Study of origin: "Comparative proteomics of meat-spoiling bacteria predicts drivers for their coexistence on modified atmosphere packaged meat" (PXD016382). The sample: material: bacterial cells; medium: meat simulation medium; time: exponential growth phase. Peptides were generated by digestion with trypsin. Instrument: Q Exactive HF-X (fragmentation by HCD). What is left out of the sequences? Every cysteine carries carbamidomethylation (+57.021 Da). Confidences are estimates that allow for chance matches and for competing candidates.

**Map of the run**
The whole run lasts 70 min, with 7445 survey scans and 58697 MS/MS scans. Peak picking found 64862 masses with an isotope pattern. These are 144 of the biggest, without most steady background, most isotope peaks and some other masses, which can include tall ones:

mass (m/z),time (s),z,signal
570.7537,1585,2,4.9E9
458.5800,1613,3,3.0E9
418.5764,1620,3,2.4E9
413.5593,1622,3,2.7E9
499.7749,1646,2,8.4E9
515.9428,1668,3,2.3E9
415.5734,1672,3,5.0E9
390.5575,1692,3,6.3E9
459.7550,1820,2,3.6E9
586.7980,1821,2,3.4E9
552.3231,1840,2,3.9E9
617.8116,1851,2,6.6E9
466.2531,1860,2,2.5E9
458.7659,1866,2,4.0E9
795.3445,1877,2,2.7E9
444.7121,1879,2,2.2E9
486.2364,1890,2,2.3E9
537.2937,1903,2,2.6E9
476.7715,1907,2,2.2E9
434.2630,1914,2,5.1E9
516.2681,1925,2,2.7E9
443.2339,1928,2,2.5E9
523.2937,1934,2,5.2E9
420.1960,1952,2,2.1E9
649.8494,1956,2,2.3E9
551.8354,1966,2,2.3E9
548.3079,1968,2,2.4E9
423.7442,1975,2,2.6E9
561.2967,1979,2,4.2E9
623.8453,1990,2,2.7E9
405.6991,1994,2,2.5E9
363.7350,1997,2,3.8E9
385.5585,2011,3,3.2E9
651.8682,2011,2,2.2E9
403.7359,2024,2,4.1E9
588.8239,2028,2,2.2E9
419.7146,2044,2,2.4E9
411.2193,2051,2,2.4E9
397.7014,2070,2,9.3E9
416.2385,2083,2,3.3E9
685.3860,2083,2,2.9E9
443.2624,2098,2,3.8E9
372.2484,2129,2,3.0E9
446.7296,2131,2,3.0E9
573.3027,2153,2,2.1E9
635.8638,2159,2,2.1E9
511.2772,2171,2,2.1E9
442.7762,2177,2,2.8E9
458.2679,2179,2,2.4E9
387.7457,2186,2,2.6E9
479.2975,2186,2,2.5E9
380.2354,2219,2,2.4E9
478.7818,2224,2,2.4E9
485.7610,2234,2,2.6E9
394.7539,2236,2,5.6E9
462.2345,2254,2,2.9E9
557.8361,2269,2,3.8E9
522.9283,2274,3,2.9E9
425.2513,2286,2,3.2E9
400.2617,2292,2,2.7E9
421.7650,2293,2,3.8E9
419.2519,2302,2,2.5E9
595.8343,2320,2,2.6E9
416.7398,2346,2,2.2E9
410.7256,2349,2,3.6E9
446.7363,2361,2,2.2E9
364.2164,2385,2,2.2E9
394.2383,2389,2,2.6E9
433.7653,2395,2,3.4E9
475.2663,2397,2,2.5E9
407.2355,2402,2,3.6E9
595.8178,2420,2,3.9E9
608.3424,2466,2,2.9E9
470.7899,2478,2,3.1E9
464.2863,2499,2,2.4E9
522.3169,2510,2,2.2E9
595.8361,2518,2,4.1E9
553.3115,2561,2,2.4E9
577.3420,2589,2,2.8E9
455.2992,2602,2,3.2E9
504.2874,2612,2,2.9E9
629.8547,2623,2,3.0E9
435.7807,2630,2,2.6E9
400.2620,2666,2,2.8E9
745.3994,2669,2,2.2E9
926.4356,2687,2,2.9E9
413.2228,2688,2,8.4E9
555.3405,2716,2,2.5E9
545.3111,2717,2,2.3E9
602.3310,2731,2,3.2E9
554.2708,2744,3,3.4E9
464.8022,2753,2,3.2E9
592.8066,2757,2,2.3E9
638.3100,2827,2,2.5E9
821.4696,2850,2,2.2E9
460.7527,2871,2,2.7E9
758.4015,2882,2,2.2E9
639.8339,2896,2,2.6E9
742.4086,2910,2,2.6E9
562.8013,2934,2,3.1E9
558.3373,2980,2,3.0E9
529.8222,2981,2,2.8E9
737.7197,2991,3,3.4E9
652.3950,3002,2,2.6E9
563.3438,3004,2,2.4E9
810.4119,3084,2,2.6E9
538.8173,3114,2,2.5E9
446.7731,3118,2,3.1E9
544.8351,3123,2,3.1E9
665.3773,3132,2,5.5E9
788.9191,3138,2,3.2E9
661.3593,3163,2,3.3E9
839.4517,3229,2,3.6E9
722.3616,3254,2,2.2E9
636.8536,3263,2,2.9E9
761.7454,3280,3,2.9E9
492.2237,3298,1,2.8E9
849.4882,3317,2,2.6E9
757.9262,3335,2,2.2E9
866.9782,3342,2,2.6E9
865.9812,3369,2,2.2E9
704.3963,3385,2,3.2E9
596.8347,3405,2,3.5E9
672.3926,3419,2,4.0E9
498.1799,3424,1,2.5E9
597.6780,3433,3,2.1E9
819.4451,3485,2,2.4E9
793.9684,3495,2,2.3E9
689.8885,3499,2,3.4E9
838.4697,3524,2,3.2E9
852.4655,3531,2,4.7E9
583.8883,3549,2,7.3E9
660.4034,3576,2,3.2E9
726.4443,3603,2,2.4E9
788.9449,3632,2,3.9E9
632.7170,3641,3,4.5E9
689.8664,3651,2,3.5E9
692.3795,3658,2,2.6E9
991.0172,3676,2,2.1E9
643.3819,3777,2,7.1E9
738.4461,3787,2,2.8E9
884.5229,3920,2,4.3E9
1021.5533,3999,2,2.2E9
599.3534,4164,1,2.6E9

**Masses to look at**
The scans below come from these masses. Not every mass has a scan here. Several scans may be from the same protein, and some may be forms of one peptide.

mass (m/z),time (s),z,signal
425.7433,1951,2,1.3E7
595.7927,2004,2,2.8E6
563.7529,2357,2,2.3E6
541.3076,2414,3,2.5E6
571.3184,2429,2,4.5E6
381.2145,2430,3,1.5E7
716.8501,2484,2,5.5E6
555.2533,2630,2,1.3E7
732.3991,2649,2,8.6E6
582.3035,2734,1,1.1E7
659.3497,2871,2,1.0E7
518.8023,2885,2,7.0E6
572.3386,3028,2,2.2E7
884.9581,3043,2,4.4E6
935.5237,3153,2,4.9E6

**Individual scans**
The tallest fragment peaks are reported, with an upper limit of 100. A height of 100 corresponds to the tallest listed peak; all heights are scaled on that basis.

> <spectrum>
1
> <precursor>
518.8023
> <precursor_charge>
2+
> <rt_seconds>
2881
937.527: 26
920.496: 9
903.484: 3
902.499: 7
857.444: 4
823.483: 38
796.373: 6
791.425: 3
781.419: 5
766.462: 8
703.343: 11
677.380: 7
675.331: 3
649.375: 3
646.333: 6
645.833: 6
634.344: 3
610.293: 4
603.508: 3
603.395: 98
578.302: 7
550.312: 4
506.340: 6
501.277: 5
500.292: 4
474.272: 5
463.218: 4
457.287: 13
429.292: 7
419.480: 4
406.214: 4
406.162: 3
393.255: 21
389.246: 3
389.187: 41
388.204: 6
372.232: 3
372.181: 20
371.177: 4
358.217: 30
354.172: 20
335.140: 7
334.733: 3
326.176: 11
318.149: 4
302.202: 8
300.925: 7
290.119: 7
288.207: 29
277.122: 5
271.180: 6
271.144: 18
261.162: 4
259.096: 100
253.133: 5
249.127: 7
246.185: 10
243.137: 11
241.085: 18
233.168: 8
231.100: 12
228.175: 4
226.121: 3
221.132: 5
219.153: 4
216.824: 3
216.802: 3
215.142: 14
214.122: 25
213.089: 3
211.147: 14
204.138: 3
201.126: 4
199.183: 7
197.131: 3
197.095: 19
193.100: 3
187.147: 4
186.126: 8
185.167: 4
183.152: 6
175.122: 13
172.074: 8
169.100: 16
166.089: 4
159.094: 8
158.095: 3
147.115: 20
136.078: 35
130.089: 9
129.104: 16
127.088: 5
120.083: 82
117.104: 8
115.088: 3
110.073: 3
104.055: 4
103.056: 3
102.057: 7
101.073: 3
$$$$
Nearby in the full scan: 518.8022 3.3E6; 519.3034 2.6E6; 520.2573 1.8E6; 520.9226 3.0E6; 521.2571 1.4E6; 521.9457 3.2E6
What it could be:
- VNGYPLFVK (confidence 0.99)
From: 23S rRNA (Uracil(1939)-C(5))-methyltransferase RlmD (CNY62_10250, A0A1D2LG05)
Assigned peaks: {"147.115": "y1", "246.185": "y2", "393.255": "y3", "506.340": "y4", "603.395": "y5", "302.202": "y5(2+)", "766.462": "y6", "823.483": "y7", "937.527": "y8", "214.122": "b2", "271.144": "b3", "791.425": "b7", "129.104": "y1-H2O", "130.089": "y1-NH3", "228.175": "y2-H2O", "920.496": "y8-NH3", "197.095": "b2-NH3", "253.133": "b3-H2O", "186.126": "a2", "318.149": "int. GYP", "335.140": "int. NGY", "358.217": "int. PLF", "457.287": "int. PLFV", "120.083": "imm. F", "136.078": "imm. Y"}

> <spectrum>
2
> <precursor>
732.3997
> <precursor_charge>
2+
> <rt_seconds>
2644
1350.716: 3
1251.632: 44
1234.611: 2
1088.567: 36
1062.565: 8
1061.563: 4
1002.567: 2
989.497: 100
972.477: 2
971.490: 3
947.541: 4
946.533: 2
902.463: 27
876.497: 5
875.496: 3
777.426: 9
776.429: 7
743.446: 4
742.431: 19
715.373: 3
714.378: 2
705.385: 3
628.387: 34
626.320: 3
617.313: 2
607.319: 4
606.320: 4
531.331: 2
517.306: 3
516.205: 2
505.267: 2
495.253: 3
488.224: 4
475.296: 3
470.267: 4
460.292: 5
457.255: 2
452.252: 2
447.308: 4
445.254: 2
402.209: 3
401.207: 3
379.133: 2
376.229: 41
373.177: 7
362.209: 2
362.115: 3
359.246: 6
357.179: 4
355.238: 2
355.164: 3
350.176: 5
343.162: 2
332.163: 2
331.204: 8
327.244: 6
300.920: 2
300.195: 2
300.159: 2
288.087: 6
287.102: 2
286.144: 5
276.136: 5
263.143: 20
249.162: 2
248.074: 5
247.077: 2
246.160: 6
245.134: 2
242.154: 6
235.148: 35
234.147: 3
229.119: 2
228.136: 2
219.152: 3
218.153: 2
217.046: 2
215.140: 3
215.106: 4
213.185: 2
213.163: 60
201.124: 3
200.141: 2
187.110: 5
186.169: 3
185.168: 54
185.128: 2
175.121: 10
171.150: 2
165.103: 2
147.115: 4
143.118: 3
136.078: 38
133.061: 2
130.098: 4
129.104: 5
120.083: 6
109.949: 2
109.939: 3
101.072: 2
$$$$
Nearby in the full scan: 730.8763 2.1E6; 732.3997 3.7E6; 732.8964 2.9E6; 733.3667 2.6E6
What it could be:
- IVYVSCNPATLAR (confidence 0.99)
From: 23S rRNA (Uracil(1939)-C(5))-methyltransferase RlmD (CNY62_10250, A0A1D2LG05)
Assigned peaks: {"175.121": "y1", "246.160": "y2", "359.246": "y3", "460.292": "y4", "531.331": "y5", "628.387": "y6", "742.431": "y7", "902.463": "y8", "989.497": "y9", "495.253": "y9(2+)", "1088.567": "y10", "1251.632": "y11", "626.320": "y11(2+)", "213.163": "b2", "376.229": "b3", "475.296": "b4", "971.490": "y9-H2O", "972.477": "y9-NH3", "1234.611": "y11-NH3", "617.313": "y11-H2O(2+)", "185.168": "a2", "187.110": "int. VS", "215.140": "int. TL", "235.148": "int. VY-CO", "248.074": "int. SC", "263.143": "int. VY", "332.163": "int. YVS-H2O", "350.176": "int. YVS", "362.209": "int. VYV", "136.078": "imm. Y", "186.169": "a2+i"}

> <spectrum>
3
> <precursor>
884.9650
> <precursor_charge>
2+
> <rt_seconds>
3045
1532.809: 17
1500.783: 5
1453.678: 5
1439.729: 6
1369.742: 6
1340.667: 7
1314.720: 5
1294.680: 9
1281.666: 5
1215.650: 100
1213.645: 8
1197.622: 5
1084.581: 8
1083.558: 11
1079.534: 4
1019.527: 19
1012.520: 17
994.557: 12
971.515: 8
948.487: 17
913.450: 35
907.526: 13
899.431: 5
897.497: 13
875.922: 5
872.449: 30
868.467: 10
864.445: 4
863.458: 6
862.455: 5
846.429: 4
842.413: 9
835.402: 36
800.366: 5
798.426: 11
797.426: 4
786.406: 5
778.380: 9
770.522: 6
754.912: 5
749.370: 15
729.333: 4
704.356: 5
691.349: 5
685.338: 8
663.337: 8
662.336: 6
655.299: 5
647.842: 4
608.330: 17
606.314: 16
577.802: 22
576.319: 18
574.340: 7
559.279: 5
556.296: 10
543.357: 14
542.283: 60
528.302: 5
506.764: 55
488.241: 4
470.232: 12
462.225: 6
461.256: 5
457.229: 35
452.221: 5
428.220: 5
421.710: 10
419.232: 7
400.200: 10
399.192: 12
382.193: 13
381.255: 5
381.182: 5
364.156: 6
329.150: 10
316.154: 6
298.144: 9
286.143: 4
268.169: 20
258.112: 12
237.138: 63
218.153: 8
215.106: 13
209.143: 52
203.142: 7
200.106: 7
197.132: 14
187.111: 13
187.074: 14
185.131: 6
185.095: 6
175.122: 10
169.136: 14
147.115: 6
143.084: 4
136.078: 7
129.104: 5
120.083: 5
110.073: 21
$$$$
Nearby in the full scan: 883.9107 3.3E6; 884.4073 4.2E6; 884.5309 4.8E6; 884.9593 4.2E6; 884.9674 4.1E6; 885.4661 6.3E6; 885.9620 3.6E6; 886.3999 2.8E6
What it could be:
- HVYGVEIVPEAIEDAK (confidence 0.90)
From: 23S rRNA (Uracil(1939)-C(5))-methyltransferase RlmD (CNY62_10250, A0A1D2LG05)
Assigned peaks: {"147.115": "y1", "218.153": "y2", "462.225": "y4", "872.449": "y8", "971.515": "y9", "1213.645": "y11", "1369.742": "y13", "1532.809": "y14", "237.138": "b2", "400.200": "b3", "457.229": "b4", "556.296": "b5", "685.338": "b6", "798.426": "b7", "897.497": "b8", "994.557": "b9", "129.104": "y1-H2O", "316.154": "y3-NH3", "382.193": "b3-H2O", "209.143": "a2", "528.302": "a5", "286.143": "int. GVE", "298.144": "int. PEA", "419.232": "int. VYGV", "655.299": "int. PEAIED", "110.073": "imm. H", "136.078": "imm. Y"}
Likely interfering peptide: FDTLGGWSPHVLSAQR (2+), giving y1 175.122, b3 364.156, y4 461.256, y5 574.340, y8 907.526, y12 1294.680

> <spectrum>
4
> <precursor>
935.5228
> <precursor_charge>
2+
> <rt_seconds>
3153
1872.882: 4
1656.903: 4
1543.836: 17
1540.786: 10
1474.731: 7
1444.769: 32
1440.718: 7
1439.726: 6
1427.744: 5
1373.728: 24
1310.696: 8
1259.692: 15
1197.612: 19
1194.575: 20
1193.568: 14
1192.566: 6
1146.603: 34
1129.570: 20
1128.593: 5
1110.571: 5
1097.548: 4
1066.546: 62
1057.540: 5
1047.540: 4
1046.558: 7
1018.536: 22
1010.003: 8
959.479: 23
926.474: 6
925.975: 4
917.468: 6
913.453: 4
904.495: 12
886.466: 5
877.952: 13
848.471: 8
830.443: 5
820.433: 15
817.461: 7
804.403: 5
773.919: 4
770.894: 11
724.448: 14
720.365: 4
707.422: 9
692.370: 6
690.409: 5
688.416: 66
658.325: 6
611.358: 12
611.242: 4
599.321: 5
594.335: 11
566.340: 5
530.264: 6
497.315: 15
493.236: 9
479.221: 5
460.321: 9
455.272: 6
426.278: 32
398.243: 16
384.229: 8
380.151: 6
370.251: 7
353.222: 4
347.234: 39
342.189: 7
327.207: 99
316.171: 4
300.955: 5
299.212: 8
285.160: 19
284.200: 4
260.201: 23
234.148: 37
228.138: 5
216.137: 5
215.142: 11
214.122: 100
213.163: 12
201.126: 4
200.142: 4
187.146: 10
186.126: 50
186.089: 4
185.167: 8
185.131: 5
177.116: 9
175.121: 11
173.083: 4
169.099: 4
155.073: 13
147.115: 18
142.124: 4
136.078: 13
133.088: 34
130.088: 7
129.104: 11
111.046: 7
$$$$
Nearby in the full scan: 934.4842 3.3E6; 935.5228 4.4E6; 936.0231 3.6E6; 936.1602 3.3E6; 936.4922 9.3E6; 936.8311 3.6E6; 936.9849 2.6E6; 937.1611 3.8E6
What it could be:
- NVIVANIQNSEPMIISK (confidence 0.99)
From: Uncharacterized protein (CNY62_07865, A0A291BYK2)
Assigned peaks: {"147.115": "y1", "234.148": "y2", "347.234": "y3", "460.321": "y4", "688.416": "y6", "817.461": "y7", "904.495": "y8", "1018.536": "y9", "1146.603": "y10", "1259.692": "y11", "1373.728": "y12", "1444.769": "y13", "1543.836": "y14", "214.122": "b2", "327.207": "b3", "426.278": "b4", "497.315": "b5", "611.358": "b6", "724.448": "b7", "129.104": "y1-H2O", "130.088": "y1-NH3", "216.137": "y2-H2O", "1128.593": "y10-H2O", "1129.570": "y10-NH3", "1427.744": "y13-NH3", "594.335": "b6-NH3", "707.422": "b7-NH3", "186.126": "a2", "299.212": "a3", "185.167": "int. VI-CO", "186.089": "int. AN", "200.142": "int. NI-CO", "201.126": "int. IS", "213.163": "int. VI", "228.138": "int. NI", "284.200": "int. IVA", "285.160": "int. VAN", "342.189": "int. PMI", "398.243": "int. IVAN", "455.272": "int. PMII"}

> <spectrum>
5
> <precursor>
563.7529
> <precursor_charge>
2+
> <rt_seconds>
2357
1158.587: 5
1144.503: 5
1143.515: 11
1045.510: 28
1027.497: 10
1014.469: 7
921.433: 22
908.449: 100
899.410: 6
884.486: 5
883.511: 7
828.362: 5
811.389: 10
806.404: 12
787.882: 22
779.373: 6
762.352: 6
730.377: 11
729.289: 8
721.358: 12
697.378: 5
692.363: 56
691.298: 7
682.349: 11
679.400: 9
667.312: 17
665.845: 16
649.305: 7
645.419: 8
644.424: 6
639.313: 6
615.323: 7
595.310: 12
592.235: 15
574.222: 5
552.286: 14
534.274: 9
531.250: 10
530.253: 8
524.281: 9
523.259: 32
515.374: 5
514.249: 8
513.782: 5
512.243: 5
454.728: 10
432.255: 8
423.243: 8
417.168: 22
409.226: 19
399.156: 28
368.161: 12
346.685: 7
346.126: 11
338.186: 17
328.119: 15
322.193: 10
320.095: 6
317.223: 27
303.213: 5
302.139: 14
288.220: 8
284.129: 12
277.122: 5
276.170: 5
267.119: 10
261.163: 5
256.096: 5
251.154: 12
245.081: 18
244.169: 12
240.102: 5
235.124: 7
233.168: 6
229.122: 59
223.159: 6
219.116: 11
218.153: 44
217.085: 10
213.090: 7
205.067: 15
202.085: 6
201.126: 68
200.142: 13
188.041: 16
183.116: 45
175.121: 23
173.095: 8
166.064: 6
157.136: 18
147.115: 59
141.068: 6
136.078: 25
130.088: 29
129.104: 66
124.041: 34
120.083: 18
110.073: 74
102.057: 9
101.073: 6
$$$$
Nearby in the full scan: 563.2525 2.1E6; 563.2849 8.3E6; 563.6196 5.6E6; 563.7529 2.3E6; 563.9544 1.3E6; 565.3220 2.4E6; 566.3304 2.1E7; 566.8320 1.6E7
What it could be:
- GM[+15.9949]DNPWAYR via the M+1 peak (confidence 0.90)
From: 23S rRNA (Uracil(1939)-C(5))-methyltransferase RlmD (CNY62_10250, A0A1D2LG05)
Assigned peaks: {"175.121": "y1", "338.186": "y2", "409.226": "y3", "595.310": "y4", "692.363": "y5", "346.685": "y5(2+)", "806.404": "y6", "921.433": "y7", "205.067": "b2", "320.095": "b3", "141.068": "b2-CH4SO", "256.096": "b3-CH4SO", "531.250": "precursor-CH4SO(2+)", "136.078": "imm. Y"}

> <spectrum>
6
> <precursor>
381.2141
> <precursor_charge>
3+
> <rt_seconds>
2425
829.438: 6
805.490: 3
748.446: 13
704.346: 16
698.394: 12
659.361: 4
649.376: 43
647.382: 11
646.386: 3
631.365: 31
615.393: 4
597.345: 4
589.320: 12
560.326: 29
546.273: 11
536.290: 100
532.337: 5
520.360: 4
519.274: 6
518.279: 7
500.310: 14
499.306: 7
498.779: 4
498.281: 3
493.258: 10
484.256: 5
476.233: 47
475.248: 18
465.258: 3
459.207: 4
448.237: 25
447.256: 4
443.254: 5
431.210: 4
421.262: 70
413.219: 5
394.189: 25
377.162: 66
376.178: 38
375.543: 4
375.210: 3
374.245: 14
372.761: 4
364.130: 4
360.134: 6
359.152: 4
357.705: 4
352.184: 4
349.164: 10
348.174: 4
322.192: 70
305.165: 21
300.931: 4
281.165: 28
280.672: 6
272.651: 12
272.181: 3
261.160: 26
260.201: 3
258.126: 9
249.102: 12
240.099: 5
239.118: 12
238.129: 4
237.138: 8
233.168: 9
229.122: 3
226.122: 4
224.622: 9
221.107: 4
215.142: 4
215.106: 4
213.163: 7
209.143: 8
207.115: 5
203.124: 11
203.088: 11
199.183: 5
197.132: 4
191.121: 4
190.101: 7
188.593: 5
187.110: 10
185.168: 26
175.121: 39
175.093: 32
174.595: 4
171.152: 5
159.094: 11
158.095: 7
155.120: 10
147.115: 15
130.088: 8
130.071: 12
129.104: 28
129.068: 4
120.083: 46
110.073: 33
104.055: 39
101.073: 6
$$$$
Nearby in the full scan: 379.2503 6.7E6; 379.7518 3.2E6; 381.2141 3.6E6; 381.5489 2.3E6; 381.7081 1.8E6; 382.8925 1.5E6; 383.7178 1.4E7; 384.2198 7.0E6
What it could be:
- QQHVIDVFR (confidence 0.99)
From: 23S rRNA (Uracil(1939)-C(5))-methyltransferase RlmD (CNY62_10250, A0A1D2LG05)
Assigned peaks: {"175.121": "y1", "322.192": "y2", "421.262": "y3", "536.290": "y4", "649.376": "y5", "748.446": "y6", "443.254": "y7(2+)", "394.189": "b3", "493.258": "b4", "484.256": "b8(2+)", "158.095": "y1-NH3", "305.165": "y2-NH3", "518.279": "y4-H2O", "631.365": "y5-H2O", "498.281": "y8-H2O(2+)", "498.779": "y8-NH3(2+)", "239.118": "b2-H2O", "240.099": "b2-NH3", "376.178": "b3-H2O", "377.162": "b3-NH3", "188.593": "b3-H2O(2+)", "475.248": "b4-H2O", "476.233": "b4-NH3", "238.129": "b4-H2O(2+)", "589.320": "b5-NH3", "704.346": "b6-NH3", "352.184": "b6-H2O(2+)", "101.073": "a1", "375.210": "precursor-H2O(3+)", "185.168": "int. VI-CO", "187.110": "int. DV-CO", "209.143": "int. HV-CO", "213.163": "int. VI", "215.106": "int. DV", "229.122": "int. ID", "237.138": "int. HV", "110.073": "imm. H", "120.083": "imm. F", "375.543": "precursor-H2O(3+)+i"}

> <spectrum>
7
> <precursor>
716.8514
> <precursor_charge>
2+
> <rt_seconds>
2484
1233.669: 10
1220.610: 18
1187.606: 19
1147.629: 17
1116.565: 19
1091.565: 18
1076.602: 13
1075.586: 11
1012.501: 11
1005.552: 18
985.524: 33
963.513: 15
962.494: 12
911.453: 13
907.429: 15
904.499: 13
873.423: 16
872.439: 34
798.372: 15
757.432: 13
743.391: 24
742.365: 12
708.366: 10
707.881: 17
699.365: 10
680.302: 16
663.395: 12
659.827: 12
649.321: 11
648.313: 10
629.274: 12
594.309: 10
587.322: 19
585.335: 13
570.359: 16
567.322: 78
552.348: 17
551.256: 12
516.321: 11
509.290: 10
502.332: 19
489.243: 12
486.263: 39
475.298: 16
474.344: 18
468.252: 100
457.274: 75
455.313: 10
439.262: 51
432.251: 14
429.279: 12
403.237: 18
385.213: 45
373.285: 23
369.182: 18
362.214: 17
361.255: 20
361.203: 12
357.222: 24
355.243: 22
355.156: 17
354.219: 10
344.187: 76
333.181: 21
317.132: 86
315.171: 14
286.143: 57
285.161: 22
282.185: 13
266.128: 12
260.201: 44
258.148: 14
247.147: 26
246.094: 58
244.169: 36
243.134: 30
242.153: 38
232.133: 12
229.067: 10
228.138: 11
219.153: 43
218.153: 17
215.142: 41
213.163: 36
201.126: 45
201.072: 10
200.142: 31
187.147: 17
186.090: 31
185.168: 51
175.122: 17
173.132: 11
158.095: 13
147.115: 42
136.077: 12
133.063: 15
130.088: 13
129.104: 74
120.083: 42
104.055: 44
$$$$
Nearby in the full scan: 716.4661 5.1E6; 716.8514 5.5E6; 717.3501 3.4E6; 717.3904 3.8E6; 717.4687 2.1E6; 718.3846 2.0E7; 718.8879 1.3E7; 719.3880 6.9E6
What it could be:
- MNAMLESFHQPK (confidence 0.99)
From: ROK family protein (CNY62_04645, A0A291KEU7)
Assigned peaks: {"147.115": "y1", "244.169": "y2", "509.290": "y4", "743.391": "y6", "872.439": "y7", "985.524": "y8", "1116.565": "y9", "1187.606": "y10", "594.309": "y10(2+)", "246.094": "b2", "317.132": "b3", "129.104": "y1-H2O", "130.088": "y1-NH3", "354.219": "y3-H2O", "229.067": "b2-NH3", "104.055": "imm. M", "120.083": "imm. F"}

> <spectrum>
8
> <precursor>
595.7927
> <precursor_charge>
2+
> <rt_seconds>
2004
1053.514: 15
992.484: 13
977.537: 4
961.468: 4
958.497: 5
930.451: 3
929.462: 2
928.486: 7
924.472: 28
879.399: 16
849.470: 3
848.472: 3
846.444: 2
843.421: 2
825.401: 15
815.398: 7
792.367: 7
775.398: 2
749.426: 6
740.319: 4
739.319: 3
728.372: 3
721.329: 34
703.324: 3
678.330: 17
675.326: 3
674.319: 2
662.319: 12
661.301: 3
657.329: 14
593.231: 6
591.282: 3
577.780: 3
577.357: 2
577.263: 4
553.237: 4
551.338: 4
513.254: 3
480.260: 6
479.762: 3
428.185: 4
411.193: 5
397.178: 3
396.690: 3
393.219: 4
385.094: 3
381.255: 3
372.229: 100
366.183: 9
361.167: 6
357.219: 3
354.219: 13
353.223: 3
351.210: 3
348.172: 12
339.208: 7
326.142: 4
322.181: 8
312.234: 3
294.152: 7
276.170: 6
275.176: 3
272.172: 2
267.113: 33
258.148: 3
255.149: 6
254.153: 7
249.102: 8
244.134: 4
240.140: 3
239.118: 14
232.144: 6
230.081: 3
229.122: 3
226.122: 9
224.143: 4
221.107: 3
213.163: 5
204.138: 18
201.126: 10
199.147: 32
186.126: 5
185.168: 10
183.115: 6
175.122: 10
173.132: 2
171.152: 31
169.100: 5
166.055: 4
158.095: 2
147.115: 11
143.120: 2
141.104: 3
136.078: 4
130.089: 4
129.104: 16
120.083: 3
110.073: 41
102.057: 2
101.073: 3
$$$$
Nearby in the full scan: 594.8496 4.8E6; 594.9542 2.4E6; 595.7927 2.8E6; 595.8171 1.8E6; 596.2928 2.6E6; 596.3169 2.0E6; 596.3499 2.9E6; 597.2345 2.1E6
What it could be:
- HEVFPYNER (confidence 0.99)
From: 23S rRNA (Uracil(1939)-C(5))-methyltransferase RlmD (CNY62_10250, A0A1D2LG05)
Assigned peaks: {"175.122": "y1", "678.330": "y5", "825.401": "y6", "924.472": "y7", "1053.514": "y8", "267.113": "b2", "366.183": "b3", "513.254": "b4", "158.095": "y1-NH3", "661.301": "y5-NH3", "249.102": "b2-H2O", "348.172": "b3-H2O", "239.118": "a2", "102.057": "imm. E", "110.073": "imm. H", "120.083": "imm. F", "136.078": "imm. Y"}

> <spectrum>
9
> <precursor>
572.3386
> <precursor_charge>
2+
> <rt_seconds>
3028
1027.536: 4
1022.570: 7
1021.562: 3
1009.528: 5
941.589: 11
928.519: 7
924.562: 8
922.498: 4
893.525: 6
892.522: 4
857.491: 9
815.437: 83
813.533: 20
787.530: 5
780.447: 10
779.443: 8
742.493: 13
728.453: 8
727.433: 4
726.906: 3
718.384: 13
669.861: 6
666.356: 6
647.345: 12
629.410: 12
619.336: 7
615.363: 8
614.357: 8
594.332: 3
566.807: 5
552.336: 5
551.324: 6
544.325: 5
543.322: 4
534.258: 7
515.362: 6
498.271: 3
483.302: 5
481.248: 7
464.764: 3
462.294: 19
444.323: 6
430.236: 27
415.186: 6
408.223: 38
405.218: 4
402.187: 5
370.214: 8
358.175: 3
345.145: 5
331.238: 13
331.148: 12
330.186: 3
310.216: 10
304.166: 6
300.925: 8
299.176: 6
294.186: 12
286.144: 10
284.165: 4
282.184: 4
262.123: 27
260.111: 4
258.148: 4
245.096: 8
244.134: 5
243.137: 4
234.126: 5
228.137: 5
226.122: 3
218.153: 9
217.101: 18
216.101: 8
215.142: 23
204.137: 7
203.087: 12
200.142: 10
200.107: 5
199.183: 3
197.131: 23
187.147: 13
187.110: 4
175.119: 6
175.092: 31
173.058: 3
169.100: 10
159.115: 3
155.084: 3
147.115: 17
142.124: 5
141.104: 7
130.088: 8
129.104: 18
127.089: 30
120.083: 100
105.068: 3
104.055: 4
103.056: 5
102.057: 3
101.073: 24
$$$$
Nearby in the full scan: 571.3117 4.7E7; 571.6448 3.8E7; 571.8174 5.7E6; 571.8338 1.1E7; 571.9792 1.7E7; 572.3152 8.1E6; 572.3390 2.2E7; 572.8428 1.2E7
What it could be:
- AMQAINAILAK (confidence 0.99)
From: 23S rRNA (Uracil(1939)-C(5))-methyltransferase RlmD (CNY62_10250, A0A1D2LG05)
Assigned peaks: {"147.115": "y1", "218.153": "y2", "331.238": "y3", "444.323": "y4", "515.362": "y5", "629.410": "y6", "742.493": "y7", "813.533": "y8", "941.589": "y9", "203.087": "b2", "331.148": "b3", "402.187": "b4", "129.104": "y1-H2O", "130.088": "y1-NH3", "200.142": "y2-H2O", "924.562": "y9-NH3", "175.092": "a2", "101.073": "imm. Q", "104.055": "imm. M"}
Likely interfering peptide: DGLEIALPEGK (2+), giving b2 173.058, y2 204.137, b3 286.144, b4 415.186, y4 430.236, y5 543.322, y6 614.357

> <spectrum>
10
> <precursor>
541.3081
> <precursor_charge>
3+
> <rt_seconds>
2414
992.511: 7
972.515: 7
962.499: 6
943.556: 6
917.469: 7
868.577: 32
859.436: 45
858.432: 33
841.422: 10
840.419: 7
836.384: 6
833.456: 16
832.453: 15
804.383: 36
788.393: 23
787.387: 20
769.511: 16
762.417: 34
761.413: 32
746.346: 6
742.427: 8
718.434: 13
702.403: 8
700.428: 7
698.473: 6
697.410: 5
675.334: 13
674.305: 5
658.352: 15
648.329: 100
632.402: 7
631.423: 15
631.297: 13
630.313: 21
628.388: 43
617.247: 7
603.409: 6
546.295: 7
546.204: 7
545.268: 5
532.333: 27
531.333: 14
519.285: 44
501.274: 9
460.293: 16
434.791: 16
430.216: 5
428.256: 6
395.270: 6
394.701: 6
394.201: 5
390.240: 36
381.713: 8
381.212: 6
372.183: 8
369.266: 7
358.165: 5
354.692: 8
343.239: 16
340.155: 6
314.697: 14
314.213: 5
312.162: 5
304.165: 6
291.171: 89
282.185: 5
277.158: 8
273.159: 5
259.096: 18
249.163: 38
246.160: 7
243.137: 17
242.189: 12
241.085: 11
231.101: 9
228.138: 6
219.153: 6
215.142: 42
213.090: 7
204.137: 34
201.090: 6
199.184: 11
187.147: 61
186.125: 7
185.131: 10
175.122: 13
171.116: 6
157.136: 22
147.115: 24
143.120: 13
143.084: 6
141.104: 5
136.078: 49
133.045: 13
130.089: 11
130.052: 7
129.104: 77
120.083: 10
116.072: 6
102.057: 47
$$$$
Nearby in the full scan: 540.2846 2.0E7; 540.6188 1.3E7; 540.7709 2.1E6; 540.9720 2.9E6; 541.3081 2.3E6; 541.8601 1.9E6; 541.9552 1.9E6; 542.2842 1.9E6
What it could be:
- RIVYVSCNPATLAR via the M+2 peak (confidence 0.90)
From: 23S rRNA (Uracil(1939)-C(5))-methyltransferase RlmD (CNY62_10250, A0A1D2LG05)
Assigned peaks: {"175.122": "y1", "246.160": "y2", "460.293": "y4", "531.333": "y5", "628.388": "y6", "314.697": "y6(2+)", "742.427": "y7", "369.266": "b3", "532.333": "b4", "718.434": "b6", "992.511": "b8", "700.428": "b6-H2O", "133.045": "imm. C(cam)", "136.078": "imm. Y"}

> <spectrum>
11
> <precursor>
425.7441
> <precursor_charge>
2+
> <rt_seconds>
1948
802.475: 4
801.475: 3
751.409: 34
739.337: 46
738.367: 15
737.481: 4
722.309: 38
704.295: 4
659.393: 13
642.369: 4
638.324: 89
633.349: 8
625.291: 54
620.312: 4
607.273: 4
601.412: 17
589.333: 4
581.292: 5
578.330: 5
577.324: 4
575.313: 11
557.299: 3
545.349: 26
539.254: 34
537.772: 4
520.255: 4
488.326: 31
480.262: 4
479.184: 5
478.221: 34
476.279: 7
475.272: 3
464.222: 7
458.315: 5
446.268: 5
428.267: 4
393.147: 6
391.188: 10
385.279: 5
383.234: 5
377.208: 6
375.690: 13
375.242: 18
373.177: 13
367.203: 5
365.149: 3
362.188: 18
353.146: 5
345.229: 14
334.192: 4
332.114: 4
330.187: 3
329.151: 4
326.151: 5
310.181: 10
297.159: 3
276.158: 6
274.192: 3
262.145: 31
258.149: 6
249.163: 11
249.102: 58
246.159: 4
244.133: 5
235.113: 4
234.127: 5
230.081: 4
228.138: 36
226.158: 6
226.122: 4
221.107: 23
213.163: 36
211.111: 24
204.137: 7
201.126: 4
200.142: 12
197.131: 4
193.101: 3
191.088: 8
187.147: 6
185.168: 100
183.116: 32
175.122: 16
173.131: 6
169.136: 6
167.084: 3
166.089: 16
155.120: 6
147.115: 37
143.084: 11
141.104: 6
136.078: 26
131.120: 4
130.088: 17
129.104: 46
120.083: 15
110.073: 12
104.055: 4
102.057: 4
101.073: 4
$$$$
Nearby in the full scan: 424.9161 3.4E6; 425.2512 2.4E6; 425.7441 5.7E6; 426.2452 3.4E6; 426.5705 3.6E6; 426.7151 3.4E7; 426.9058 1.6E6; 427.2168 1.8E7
What it could be:
- VLVDGGYK (confidence 0.90)
From: 23S rRNA (Uracil(1939)-C(5))-methyltransferase RlmD (CNY62_10250, A0A1D2LG05)
Assigned peaks: {"147.115": "y1", "310.181": "y2", "367.203": "y3", "539.254": "y5", "638.324": "y6", "751.409": "y7", "213.163": "b2", "129.104": "y1-H2O", "130.088": "y1-NH3", "620.312": "y6-H2O", "185.168": "a2", "230.081": "int. DGG", "329.151": "int. VDGG", "393.147": "int. DGGY", "136.078": "imm. Y"}

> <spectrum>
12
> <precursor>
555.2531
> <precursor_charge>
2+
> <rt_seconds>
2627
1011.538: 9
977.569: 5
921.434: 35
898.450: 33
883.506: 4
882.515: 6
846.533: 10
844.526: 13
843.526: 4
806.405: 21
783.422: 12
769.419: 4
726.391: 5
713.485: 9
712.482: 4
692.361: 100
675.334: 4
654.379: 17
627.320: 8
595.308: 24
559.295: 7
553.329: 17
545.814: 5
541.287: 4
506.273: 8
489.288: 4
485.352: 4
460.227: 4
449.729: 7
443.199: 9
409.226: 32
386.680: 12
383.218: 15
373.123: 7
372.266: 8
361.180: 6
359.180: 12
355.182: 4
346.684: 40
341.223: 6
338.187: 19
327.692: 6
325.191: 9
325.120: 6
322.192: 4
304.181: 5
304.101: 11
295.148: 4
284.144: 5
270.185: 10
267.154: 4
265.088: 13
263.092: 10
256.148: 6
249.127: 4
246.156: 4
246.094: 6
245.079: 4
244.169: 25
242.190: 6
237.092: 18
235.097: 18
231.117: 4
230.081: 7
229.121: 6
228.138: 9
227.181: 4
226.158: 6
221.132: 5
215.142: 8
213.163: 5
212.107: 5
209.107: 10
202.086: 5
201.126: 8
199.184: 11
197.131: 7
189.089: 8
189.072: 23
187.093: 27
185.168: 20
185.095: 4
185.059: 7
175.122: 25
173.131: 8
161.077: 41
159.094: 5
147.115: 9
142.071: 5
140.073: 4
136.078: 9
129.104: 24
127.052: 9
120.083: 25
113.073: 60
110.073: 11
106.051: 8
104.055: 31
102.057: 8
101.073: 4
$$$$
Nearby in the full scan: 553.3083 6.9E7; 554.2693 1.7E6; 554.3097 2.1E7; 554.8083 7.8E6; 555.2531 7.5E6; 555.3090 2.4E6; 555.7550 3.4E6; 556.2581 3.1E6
What it could be:
- GMDNPWAYR (confidence 0.99)
From: 23S rRNA (Uracil(1939)-C(5))-methyltransferase RlmD (CNY62_10250, A0A1D2LG05)
Assigned peaks: {"175.122": "y1", "338.187": "y2", "409.226": "y3", "595.308": "y4", "692.361": "y5", "346.684": "y5(2+)", "806.405": "y6", "921.434": "y7", "189.072": "b2", "304.101": "b3", "675.334": "y5-NH3", "161.077": "a2", "355.182": "int. PWA", "104.055": "imm. M", "136.078": "imm. Y", "159.094": "imm. W"}

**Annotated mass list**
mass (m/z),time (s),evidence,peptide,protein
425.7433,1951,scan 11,VLVDGGYK,23S rRNA (Uracil(1939)-C(5))-methyltransferase RlmD (A0A1D2LG05)
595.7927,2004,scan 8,HEVFPYNER,23S rRNA (Uracil(1939)-C(5))-methyltransferase RlmD (A0A1D2LG05)
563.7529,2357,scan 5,GM[+15.9949]DNPWAYR via the M+1 peak,23S rRNA (Uracil(1939)-C(5))-methyltransferase RlmD (A0A1D2LG05)
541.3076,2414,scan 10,RIVYVSCNPATLAR via the M+2 peak,23S rRNA (Uracil(1939)-C(5))-methyltransferase RlmD (A0A1D2LG05)
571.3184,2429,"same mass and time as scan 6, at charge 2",QQHVIDVFR,23S rRNA (Uracil(1939)-C(5))-methyltransferase RlmD (A0A1D2LG05)
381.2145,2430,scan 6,QQHVIDVFR,23S rRNA (Uracil(1939)-C(5))-methyltransferase RlmD (A0A1D2LG05)
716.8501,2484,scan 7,MNAMLESFHQPK,ROK family protein (A0A291KEU7)
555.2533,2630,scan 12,GMDNPWAYR,23S rRNA (Uracil(1939)-C(5))-methyltransferase RlmD (A0A1D2LG05)
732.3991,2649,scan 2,IVYVSCNPATLAR,23S rRNA (Uracil(1939)-C(5))-methyltransferase RlmD (A0A1D2LG05)
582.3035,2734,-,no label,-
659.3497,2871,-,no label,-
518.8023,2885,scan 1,VNGYPLFVK,23S rRNA (Uracil(1939)-C(5))-methyltransferase RlmD (A0A1D2LG05)
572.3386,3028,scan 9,AMQAINAILAK,23S rRNA (Uracil(1939)-C(5))-methyltransferase RlmD (A0A1D2LG05)
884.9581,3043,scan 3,HVYGVEIVPEAIEDAK,23S rRNA (Uracil(1939)-C(5))-methyltransferase RlmD (A0A1D2LG05)
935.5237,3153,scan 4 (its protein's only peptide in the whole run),NVIVANIQNSEPMIISK,Uncharacterized protein (A0A291BYK2) (rests on one peptide)

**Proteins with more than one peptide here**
- Scans 1, 2, 3, 5, 6, 8, 9, 10, 11 and 12: 9 peptides of 23S rRNA (Uracil(1939)-C(5))-methyltransferase RlmD (CNY62_10250, A0A1D2LG05). These scans cover residues 30-38, 101-109, 124-132, 174-193, 333-348, 407-420 and 424-431 of its 457 residues.